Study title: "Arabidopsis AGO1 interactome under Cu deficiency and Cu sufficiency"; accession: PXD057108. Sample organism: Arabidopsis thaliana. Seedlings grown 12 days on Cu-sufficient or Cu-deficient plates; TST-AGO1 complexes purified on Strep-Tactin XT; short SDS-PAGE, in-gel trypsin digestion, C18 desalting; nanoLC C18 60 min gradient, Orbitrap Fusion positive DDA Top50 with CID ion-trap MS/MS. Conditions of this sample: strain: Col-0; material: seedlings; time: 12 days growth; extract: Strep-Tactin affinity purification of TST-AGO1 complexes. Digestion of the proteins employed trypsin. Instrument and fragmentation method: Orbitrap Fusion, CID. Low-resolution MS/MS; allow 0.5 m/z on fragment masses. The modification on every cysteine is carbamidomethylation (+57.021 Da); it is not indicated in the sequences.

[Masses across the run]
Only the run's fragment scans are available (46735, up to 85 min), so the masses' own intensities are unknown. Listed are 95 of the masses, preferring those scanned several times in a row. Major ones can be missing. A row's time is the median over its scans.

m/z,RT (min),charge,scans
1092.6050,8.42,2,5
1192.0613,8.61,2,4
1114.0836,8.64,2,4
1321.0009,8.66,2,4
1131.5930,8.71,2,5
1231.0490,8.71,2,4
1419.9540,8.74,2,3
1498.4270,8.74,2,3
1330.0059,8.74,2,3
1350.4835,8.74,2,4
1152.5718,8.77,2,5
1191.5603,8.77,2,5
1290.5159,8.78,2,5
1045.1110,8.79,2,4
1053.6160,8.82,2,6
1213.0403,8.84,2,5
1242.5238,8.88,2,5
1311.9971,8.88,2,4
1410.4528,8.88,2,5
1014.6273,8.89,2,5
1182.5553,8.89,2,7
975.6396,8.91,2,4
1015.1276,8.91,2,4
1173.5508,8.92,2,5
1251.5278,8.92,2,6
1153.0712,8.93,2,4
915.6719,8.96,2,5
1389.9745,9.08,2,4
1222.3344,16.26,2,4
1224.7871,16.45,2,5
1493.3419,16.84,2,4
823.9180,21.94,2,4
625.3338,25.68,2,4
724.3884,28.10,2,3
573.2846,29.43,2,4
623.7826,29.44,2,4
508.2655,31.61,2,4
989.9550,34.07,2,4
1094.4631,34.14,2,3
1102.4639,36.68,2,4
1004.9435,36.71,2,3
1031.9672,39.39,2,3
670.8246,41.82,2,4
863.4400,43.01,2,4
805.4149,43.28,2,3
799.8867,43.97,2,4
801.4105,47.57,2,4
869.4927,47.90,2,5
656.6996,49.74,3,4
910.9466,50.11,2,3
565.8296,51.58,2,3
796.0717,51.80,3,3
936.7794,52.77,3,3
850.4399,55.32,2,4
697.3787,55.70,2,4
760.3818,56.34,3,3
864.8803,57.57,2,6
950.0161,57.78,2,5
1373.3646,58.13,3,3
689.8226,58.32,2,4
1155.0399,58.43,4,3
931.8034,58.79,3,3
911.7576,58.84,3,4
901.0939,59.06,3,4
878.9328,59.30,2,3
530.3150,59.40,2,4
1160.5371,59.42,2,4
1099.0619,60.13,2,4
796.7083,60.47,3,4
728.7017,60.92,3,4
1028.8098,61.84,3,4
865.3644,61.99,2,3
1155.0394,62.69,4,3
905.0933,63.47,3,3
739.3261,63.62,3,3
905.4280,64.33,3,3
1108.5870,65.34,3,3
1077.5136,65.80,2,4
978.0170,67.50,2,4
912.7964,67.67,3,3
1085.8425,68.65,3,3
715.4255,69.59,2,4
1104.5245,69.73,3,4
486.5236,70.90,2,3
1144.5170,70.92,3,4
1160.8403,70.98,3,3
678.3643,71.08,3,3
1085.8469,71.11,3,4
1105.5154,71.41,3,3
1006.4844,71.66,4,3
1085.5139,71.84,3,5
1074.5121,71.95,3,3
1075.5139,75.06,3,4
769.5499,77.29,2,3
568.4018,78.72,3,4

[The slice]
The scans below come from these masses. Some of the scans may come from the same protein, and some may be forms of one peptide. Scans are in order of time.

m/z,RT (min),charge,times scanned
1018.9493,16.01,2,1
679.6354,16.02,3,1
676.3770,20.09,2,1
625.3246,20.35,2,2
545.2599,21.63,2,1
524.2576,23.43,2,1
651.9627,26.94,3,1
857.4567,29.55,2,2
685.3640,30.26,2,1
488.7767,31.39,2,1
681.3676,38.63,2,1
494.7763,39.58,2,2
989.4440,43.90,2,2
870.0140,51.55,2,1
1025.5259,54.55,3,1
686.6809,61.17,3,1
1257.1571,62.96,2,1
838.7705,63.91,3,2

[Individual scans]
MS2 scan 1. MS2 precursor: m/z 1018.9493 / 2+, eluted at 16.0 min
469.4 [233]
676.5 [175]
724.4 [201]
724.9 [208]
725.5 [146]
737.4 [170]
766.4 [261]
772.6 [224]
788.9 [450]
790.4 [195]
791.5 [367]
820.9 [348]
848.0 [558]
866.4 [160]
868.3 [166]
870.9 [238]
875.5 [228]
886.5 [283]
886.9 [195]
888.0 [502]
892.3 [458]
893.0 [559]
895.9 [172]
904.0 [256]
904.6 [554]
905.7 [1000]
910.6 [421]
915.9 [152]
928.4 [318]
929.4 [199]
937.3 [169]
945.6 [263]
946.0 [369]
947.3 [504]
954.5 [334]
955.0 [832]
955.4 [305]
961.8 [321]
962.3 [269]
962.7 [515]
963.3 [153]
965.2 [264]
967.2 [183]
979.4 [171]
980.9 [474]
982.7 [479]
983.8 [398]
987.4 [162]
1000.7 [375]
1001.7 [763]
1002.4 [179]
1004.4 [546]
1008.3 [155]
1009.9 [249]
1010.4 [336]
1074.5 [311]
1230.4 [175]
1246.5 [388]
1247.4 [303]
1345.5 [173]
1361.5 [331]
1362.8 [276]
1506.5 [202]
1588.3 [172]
Rank 1: SNSGDNNNRDGDDGSVKSAK (probable, 90%)
Explained peaks:
- y15^2, 788.9
- b18^2, 910.6
- b12, 1246.5
- b19^2, 946.0
- y8, 791.5
- precursor-H2O^2, 1010.4
- b13, 1361.5
- b10, 1074.5
- b12 iso1, 1247.4
- y10-H2O, 945.6
- y7, 676.5

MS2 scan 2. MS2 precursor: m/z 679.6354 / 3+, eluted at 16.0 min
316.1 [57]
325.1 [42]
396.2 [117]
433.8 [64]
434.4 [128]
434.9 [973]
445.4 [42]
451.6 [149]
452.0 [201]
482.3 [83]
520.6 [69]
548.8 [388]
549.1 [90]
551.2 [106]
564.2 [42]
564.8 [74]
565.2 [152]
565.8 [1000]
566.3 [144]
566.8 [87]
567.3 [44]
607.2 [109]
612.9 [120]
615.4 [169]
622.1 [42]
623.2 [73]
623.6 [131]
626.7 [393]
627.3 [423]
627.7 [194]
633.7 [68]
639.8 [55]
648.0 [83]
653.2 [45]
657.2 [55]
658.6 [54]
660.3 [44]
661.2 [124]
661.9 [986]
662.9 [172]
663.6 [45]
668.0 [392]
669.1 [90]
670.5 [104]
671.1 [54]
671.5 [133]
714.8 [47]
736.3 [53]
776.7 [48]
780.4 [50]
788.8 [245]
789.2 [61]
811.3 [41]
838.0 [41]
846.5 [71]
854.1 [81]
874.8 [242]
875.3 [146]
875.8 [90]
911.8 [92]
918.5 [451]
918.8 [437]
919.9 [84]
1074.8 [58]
Rank 1: SNSGDNNNRDGDDGSVKSAK (probable, 90%)
Explained peaks:
- y18^2, 918.5
- y15^2, 788.8
- y17^2, 874.8
- b12^2, 623.6
- y18^3, 612.9
- y8^2, 396.2
- y10^2, 482.3
- y16^2, 846.5

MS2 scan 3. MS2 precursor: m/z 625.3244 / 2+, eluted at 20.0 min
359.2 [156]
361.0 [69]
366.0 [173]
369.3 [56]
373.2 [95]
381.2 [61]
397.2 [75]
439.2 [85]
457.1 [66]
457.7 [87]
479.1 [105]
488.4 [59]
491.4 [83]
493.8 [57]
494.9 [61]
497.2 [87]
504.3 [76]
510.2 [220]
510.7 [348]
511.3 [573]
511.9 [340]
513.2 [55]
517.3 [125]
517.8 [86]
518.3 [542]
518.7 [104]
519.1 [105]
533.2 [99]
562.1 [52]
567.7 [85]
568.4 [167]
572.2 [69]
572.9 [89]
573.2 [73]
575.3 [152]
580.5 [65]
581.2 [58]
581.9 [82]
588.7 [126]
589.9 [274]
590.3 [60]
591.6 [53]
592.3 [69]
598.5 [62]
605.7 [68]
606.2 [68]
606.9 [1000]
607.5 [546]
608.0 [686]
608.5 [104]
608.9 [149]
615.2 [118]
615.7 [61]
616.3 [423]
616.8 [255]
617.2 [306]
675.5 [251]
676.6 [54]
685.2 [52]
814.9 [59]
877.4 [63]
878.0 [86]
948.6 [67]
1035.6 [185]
Rank 1: TISASN[Deamidated]STKPSR (probable, 95%)
Explained peaks:
- y10^2, 518.3
- precursor-H2O^2, 616.3
- y6, 675.5
- y10, 1035.6
- y3, 359.2
- b6, 575.3
- b4, 373.2
- y8^2, 439.2
- y9, 948.6
- y8, 877.4
- y6 iso1, 676.6

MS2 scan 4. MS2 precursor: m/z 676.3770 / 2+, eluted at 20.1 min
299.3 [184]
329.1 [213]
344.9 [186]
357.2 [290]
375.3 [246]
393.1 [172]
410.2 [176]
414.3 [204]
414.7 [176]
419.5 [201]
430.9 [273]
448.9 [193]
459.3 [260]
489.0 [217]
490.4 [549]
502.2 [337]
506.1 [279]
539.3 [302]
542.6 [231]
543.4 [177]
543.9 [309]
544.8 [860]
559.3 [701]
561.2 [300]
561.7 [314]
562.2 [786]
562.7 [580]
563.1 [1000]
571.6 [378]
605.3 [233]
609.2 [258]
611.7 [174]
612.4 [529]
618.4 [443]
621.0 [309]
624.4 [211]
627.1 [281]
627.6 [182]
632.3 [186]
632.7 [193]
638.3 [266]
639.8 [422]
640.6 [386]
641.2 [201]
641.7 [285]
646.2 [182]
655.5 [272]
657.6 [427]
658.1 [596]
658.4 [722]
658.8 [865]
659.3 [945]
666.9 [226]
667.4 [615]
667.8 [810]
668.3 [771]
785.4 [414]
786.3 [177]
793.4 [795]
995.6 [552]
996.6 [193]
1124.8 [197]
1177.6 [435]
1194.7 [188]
Rank 1: AREPIPEKQQR (secure, 99%)
Explained peaks:
- b7, 793.4
- y4, 559.3
- precursor-H2O^2, 667.4
- y9^2, 562.7
- y8, 995.6
- b10, 1177.6
- y6, 785.4
- b3, 357.2
- a3, 329.1
- y3-NH3, 414.3
- y8 iso1, 996.6
- y5^2, 344.9
- y6 iso1, 786.3
- y6^2, 393.1

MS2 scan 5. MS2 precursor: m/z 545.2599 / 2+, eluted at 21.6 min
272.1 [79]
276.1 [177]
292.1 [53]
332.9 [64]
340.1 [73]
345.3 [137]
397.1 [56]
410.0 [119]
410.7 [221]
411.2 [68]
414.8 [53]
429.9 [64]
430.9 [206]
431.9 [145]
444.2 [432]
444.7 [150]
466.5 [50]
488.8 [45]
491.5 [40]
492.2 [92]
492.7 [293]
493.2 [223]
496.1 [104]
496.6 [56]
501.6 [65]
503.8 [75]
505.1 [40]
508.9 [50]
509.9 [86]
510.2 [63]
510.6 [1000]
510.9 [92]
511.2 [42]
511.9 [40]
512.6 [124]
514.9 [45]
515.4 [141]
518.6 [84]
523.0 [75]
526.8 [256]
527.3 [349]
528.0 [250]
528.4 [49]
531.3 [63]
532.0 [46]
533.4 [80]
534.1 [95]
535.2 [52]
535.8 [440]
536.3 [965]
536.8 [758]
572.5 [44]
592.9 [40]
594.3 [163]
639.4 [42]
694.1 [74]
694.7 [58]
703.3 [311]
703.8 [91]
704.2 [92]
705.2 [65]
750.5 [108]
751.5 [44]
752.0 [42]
Rank 1: SDHGVQAGYR (secure, 99%)
Explained peaks:
- precursor-H2O^2, 536.3
- y8^2, 444.2
- y5, 594.3
- y7, 750.5
- b5, 496.1
- b3, 340.1
- b4, 397.1
- y7 iso1, 751.5

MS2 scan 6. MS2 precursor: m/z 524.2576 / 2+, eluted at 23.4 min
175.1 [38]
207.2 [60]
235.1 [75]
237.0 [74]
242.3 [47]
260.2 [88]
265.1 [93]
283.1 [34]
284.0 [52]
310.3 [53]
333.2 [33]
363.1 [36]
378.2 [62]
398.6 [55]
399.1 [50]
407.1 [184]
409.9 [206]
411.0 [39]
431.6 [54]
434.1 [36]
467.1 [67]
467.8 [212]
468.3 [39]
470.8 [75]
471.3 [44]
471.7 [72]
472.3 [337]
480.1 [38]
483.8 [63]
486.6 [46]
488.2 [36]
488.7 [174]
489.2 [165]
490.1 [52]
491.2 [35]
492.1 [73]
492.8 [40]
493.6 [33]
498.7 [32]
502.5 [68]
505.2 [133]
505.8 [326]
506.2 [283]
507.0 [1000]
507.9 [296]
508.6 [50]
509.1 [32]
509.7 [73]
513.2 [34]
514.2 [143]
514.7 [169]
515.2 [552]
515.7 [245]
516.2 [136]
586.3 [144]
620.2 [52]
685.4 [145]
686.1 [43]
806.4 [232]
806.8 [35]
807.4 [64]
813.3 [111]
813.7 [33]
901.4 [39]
Rank 1: AYQVNGHMK (secure, 99%)
Explained peaks:
- precursor-H2O^2, 515.2
- y4, 472.3
- y7^2, 407.1
- y8^2, 488.7
- y6, 685.4
- y5, 586.3
- y7, 813.3
- y2-H2O, 260.2
- b2, 235.1
- a2, 207.2
- b8, 901.4

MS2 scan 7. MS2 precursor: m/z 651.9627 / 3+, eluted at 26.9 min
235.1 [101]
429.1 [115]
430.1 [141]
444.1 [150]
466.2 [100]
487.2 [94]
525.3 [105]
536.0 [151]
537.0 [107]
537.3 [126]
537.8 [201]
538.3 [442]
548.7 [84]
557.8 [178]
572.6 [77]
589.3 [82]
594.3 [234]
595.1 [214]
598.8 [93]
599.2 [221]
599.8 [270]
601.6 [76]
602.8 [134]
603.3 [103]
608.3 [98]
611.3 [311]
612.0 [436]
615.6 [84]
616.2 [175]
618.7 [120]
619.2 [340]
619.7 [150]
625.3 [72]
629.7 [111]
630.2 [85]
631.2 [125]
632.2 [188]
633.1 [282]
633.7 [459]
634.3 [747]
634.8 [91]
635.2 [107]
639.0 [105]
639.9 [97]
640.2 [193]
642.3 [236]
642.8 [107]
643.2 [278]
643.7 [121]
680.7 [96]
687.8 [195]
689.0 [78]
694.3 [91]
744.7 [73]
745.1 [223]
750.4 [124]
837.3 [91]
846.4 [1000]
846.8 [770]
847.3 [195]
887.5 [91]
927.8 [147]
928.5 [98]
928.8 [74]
Rank 1: VYSDDERSDHGVQAGYR (secure, 99%)
Explained peaks:
- y15^2, 846.4
- y16^3, 619.2
- y5, 594.3
- y12^2, 687.8
- y16^2, 927.8
- b10^2, 602.8
- b11^2, 631.2
- y7, 750.4
- a2, 235.1
- y4, 466.2
- b12^2, 680.7
- y8, 887.5
- b13^2, 744.7

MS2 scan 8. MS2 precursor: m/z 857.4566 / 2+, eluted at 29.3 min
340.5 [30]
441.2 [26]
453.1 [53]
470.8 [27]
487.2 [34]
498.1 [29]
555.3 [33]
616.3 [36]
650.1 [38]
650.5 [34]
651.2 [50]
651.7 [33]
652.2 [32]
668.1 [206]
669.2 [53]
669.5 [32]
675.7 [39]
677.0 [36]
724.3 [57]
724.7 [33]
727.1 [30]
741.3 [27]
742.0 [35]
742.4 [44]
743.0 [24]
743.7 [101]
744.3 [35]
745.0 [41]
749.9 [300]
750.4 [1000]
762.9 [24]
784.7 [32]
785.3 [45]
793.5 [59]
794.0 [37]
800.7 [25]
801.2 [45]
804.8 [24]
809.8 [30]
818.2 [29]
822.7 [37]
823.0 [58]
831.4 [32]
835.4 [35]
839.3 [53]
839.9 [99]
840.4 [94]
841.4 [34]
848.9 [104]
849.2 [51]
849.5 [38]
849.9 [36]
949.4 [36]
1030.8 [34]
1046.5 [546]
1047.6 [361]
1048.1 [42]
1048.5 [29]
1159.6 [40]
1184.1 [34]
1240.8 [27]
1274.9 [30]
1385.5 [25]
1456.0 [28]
Rank 1: SQPQNLPPQQAHQLK (secure, 99%)
Explained peaks:
- y9, 1046.5
- y9 iso1, 1047.6
- y13^2, 749.9
- b6, 668.1
- y6, 724.3
- b6 iso1, 669.2
- b6-NH3, 651.2
- y10, 1159.6
- b6-H2O, 650.1
- y8, 949.4
- y7-NH3, 835.4
- b5, 555.3
- b4, 441.2

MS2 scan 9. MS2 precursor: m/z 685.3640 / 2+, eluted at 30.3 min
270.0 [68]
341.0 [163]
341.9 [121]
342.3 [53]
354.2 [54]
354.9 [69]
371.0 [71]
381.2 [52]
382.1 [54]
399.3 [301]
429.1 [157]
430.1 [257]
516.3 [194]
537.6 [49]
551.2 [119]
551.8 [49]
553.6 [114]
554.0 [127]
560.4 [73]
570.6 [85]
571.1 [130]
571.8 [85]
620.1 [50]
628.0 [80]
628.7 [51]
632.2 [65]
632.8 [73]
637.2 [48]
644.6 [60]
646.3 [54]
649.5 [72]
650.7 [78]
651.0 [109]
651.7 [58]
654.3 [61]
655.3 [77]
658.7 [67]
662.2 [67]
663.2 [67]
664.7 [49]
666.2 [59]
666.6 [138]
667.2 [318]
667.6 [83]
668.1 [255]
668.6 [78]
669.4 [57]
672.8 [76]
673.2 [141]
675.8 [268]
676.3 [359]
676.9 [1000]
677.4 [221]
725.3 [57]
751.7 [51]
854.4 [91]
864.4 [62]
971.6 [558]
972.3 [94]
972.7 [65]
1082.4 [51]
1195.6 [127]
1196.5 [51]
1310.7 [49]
Rank 1: RLEPSAAENNLR (secure, 99%)
Explained peaks:
- precursor-H2O^2, 676.9
- y9, 971.6
- b3, 399.3
- y4, 516.3
- b11, 1195.6
- b8, 854.4
- b6, 654.3
- b3-NH3, 382.1
- b3-H2O, 381.2
- b11 iso1, 1196.5

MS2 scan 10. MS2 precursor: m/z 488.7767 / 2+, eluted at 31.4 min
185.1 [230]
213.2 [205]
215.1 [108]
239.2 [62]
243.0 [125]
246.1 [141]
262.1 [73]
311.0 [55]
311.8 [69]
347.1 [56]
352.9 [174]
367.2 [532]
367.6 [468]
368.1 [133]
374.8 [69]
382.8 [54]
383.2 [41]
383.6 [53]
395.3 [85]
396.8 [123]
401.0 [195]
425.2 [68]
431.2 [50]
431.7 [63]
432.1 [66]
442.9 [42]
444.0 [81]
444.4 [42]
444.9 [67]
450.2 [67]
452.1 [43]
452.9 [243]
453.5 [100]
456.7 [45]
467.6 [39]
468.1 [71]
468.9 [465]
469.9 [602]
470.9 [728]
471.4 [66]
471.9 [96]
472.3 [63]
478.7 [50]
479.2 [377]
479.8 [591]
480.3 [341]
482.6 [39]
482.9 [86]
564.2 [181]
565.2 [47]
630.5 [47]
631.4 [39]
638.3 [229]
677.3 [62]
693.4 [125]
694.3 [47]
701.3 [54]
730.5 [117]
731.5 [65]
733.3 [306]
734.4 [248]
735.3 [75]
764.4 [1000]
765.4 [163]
Rank 1: LVSINSTSR (secure, 99%)
Explained peaks:
- y7, 764.4
- precursor-H2O^2, 479.8
- a2, 185.1
- b2, 213.2
- y5, 564.2
- y7 iso1, 765.4
- b4-H2O, 395.3
- y2, 262.1
- y4, 450.2
- y6, 677.3
- y5 iso1, 565.2

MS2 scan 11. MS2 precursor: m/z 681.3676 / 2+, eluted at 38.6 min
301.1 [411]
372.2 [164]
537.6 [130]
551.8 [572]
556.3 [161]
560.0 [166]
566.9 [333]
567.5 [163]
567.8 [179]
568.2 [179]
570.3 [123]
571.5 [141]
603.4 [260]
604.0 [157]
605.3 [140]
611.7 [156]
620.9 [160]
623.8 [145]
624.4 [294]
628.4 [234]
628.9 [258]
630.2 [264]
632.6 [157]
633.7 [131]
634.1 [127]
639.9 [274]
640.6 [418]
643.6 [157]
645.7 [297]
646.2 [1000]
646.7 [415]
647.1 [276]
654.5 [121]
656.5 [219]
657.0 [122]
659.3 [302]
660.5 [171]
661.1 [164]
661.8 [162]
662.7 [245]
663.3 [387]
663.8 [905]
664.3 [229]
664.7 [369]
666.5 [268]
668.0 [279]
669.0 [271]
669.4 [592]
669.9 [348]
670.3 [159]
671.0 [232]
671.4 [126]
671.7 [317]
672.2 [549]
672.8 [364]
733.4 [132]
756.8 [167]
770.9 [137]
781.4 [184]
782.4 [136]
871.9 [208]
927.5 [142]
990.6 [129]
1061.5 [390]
Rank 1: GVMFNKDVVAPGK (secure, 99%)
Explained peaks:
- precursor-H2O^2, 672.2
- y3, 301.1
- b10, 1061.5
- b6-H2O, 659.3
- y11^2, 603.4
- b6-H2O iso1, 660.5
- y4, 372.2
- y9, 927.5
- b9, 990.6
- y6, 570.3

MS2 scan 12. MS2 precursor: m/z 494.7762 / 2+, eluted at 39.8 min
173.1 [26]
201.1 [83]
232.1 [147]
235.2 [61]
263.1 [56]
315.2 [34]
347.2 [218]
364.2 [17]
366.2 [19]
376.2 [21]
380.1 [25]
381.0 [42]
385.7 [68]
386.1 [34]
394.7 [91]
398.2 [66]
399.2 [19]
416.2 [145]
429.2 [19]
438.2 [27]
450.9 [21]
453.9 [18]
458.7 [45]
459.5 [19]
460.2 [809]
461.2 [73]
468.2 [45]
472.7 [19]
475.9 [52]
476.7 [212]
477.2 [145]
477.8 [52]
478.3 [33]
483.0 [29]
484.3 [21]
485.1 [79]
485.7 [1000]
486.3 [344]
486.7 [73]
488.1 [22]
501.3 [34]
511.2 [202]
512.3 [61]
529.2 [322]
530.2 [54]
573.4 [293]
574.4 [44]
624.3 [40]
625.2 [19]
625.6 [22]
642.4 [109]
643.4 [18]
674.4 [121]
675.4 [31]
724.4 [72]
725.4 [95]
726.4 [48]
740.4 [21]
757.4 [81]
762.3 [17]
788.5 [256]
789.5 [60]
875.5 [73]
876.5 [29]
Rank 1: LSNTLLDGR (secure, 99%)
Explained peaks:
- precursor-H2O^2, 485.7
- y4, 460.2
- b5, 529.2
- y5, 573.4
- y7, 788.5
- y3, 347.2
- b5-H2O, 511.2
- y2, 232.1
- b4, 416.2
- y6, 674.4
- b6, 642.4
- y7^2, 394.7
- b2, 201.1
- b7, 757.4
- y4 iso1, 461.2
- y8, 875.5
- b4-H2O, 398.2
- y7 iso1, 789.5
- b5 iso1, 530.2
- y5 iso1, 574.4
- b6-H2O, 624.3
- a5, 501.3
- b3, 315.2
- y6 iso1, 675.4
- y8 iso1, 876.5
- a2, 173.1
- b7-NH3, 740.4
- b6-H2O iso1, 625.2
- b6 iso1, 643.4

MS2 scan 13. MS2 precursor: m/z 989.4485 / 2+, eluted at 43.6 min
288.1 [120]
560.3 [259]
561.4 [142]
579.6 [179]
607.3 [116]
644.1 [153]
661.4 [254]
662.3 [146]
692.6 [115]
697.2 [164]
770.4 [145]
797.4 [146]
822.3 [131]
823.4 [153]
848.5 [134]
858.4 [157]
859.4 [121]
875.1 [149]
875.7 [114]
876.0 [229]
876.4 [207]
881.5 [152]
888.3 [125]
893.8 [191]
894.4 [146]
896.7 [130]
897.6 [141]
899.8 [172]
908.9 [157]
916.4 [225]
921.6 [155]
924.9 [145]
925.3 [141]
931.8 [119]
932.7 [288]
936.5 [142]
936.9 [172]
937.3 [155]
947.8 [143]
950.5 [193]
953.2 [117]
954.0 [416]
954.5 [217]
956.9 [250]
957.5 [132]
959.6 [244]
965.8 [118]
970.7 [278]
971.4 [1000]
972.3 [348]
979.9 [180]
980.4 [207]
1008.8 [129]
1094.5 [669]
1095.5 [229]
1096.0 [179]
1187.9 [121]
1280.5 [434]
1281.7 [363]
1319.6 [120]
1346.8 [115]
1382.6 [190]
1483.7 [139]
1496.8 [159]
Rank 1: no reliable match

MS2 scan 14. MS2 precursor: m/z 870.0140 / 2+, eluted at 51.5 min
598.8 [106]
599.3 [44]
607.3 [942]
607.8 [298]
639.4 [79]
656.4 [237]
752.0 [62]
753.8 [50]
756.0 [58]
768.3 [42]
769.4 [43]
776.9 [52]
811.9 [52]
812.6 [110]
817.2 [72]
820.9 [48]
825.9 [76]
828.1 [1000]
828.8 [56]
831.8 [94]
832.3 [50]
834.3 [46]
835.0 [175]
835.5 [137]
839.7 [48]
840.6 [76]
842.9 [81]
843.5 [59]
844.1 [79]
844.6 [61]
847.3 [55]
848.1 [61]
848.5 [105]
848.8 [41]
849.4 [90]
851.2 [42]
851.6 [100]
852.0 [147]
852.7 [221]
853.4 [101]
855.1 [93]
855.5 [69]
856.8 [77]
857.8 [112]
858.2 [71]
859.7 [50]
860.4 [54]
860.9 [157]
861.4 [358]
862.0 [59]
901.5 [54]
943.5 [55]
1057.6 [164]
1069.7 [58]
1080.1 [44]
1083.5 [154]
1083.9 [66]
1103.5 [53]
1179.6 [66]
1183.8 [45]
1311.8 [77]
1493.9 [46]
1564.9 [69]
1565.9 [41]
Rank 1: IVVVDRNSSLPSLIAR (secure, 99%)
Explained peaks:
- y11^2, 607.3
- precursor-H2O^2, 861.4
- y6, 656.4
- y10, 1057.6
- b10, 1083.5
- y6-NH3, 639.4
- y12-NH3, 1311.8
- b15, 1564.9
- y9, 943.5
- b14, 1493.9
- y7, 769.4
- a7, 768.3
- b15 iso1, 1565.9

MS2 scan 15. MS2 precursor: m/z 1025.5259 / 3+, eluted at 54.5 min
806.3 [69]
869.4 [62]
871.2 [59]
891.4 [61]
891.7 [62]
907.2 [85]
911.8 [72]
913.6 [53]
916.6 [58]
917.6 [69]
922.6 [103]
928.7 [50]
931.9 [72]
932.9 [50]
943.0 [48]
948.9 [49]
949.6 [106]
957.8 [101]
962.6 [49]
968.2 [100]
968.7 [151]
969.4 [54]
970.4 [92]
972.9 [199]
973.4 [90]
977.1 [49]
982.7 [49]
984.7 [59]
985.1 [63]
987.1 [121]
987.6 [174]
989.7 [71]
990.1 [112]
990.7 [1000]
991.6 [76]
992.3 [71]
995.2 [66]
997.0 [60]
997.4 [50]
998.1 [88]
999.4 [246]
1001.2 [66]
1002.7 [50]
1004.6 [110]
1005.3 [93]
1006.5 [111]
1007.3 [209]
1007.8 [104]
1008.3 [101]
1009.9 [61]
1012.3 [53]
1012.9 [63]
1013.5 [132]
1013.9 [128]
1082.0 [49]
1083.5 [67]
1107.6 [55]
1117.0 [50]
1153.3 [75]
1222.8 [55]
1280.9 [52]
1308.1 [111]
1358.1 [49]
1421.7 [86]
Rank 1: ACGAVIVNRPDELQESDIGTGAGLFEVKK selected as M+1 (outside chance, 35%)
Explained peaks:
- y24^2, 1308.1
- y14 or y27^2, 1421.7

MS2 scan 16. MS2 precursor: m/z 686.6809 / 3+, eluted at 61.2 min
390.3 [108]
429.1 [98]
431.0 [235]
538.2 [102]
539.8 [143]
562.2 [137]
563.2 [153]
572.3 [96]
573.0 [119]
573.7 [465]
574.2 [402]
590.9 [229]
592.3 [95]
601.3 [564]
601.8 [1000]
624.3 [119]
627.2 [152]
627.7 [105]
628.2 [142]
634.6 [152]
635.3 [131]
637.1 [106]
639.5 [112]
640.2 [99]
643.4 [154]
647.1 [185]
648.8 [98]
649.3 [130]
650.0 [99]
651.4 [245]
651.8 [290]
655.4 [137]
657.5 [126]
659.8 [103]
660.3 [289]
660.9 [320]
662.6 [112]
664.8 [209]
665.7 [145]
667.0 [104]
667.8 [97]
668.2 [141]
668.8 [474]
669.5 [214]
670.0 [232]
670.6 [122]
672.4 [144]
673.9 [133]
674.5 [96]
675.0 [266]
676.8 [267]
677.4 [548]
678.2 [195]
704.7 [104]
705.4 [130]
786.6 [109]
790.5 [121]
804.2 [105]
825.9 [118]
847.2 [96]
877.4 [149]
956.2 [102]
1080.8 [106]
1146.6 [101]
Rank 1: TAGYQALVQFTDAETATAAK selected as M+1 (probable, 85%)
Explained peaks:
- b6-H2O, 574.2
- y13^2, 676.8
- b11^2, 590.9
- y11^2, 563.2
- y12^2, 627.2
- y9, 877.4
- y6, 562.2
- b7, 705.4
- y4, 390.3
- b19^2, 956.2
- b6, 592.3

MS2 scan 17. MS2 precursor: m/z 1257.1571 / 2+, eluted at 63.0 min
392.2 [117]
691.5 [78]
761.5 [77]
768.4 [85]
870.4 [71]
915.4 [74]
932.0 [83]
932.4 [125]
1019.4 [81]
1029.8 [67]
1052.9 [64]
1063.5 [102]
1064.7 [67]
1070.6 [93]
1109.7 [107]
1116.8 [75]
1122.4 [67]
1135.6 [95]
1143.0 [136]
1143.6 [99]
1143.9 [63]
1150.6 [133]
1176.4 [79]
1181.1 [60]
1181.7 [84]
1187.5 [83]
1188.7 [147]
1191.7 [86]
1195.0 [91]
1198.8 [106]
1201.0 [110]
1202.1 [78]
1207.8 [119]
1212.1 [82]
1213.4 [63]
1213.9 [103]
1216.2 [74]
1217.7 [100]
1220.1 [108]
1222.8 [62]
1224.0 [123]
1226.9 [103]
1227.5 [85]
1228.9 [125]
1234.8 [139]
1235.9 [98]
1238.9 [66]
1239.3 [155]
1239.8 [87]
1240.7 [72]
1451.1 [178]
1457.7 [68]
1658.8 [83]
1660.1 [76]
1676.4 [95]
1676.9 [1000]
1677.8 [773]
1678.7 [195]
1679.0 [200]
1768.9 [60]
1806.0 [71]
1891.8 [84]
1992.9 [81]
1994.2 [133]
Rank 1: LFLFTSKPEATQSMGQILESSAK (secure, 99%)
Explained peaks:
- y16, 1676.9
- y16 iso1, 1677.8
- y11, 1150.6
- y9, 932.4
- a11, 1207.8
- y4, 392.2
- y22^2, 1201.0
- y10 or b9, 1063.5
- b11-H2O, 1217.7
- y20^2, 1070.6
- y22-H2O^2, 1191.7
- y18, 1891.8
- y16-H2O, 1658.8
- y19 or b18, 1992.9
- b6-H2O, 691.5
- b10-H2O, 1116.8
- y9-NH3, 915.4

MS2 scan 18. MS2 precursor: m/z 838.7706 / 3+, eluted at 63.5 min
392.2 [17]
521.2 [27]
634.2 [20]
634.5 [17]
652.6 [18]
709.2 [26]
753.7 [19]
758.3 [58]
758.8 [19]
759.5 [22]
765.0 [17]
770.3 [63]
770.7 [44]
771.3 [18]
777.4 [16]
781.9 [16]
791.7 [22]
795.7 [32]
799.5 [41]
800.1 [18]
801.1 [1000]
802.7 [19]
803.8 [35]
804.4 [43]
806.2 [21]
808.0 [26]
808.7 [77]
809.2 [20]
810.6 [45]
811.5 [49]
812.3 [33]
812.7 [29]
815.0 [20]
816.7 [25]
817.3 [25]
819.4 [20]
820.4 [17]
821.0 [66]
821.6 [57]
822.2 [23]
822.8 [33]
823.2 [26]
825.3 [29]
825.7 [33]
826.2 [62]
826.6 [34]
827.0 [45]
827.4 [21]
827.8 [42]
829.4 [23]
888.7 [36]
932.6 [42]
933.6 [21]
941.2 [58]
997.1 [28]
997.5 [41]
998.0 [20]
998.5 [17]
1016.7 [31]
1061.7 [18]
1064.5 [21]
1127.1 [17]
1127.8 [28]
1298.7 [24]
Rank 1: LFLFTSKPEATQSMGQILESSAK selected as M+1 (outside chance, 35%); or LFLFTSKPEATQ[Deamidated]SMGQILESSAK (outside chance, 5%)
Explained peaks, assuming the first:
- y22^3, 801.1
- y9, 932.6
- y9 iso1, 933.6

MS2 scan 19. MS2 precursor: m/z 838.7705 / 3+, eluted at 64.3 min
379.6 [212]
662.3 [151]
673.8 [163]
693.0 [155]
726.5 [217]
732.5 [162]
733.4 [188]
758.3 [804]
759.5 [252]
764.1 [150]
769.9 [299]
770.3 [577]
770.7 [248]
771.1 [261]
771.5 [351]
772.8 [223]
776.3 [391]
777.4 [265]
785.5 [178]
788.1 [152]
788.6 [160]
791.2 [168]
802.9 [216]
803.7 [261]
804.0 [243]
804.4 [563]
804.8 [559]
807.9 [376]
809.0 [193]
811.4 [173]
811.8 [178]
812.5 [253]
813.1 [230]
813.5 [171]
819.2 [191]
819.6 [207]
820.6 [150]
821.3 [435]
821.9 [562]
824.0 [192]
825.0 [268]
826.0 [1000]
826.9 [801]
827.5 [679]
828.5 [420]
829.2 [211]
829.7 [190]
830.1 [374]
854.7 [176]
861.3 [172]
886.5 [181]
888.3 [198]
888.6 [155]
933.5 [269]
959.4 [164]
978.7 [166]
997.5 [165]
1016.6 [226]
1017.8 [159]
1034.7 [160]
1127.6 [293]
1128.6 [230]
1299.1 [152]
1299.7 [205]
Rank 1: unassigned

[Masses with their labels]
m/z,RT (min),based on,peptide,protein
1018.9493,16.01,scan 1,SNSGDNNNRDGDDGSVKSAK,PB1 domain-containing protein (A0A654EQW2)
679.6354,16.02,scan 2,SNSGDNNNRDGDDGSVKSAK,PB1 domain-containing protein (A0A654EQW2)
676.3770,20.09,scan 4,AREPIPEKQQR,WAS/WASL-interacting family protein (F4HYQ1)
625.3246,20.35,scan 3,TISASN[Deamidated]STKPSR,PB1 domain-containing protein (A0A654EQW2)
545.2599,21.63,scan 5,SDHGVQAGYR,PB1 domain-containing protein (A0A654EQW2)
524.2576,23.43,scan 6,AYQVNGHMK,"2-oxoglutarate dehydrogenase, mitochondrial (F4IWV2)"
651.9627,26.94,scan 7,VYSDDERSDHGVQAGYR,PB1 domain-containing protein (A0A654EQW2)
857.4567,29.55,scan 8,SQPQNLPPQQAHQLK,PB1 domain-containing protein (A0A654EQW2)
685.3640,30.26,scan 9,RLEPSAAENNLR,PCFS4
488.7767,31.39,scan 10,LVSINSTSR,PCFS4
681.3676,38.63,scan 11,GVMFNKDVVAPGK,CCT3
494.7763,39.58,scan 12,LSNTLLDGR,PB1 domain-containing protein (A0A654EQW2)
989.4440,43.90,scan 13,unknown,-
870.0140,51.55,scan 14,IVVVDRNSSLPSLIAR,PB1 domain-containing protein (A0A654EQW2)
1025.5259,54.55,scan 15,ACGAVIVNRPDELQESDIGTGAGLFEVKK selected as M+1 (only a guess),"CCT3, if the peptide is right"
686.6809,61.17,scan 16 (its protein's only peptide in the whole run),TAGYQALVQFTDAETATAAK selected as M+1,At5g53180 (rests on one peptide)
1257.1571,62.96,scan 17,LFLFTSKPEATQSMGQILESSAK,PB1 domain-containing protein (A0A654EQW2)
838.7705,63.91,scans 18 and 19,LFLFTSKPEATQSMGQILESSAK selected as M+1 (only a guess),"PB1 domain-containing protein (A0A654EQW2), if the peptide is right"

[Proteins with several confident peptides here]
- Scans 1, 2, 3, 5, 7, 8, 12, 14 and 17: 8 peptides of PB1 domain-containing protein (AN1_LOCUS7164, A0A654EQW2). These scans cover residues 103-127, 162-173, 176-198, 238-257, 380-396 and 403-417 of its 720 residues. Scan 18 may belong here too.
- Scans 9 and 10: 2 peptides of Polyadenylation and cleavage factor homolog 4 (PCFS4, Q0WPF2). These scans cover residues 11-19 and 217-228 of its 808 residues.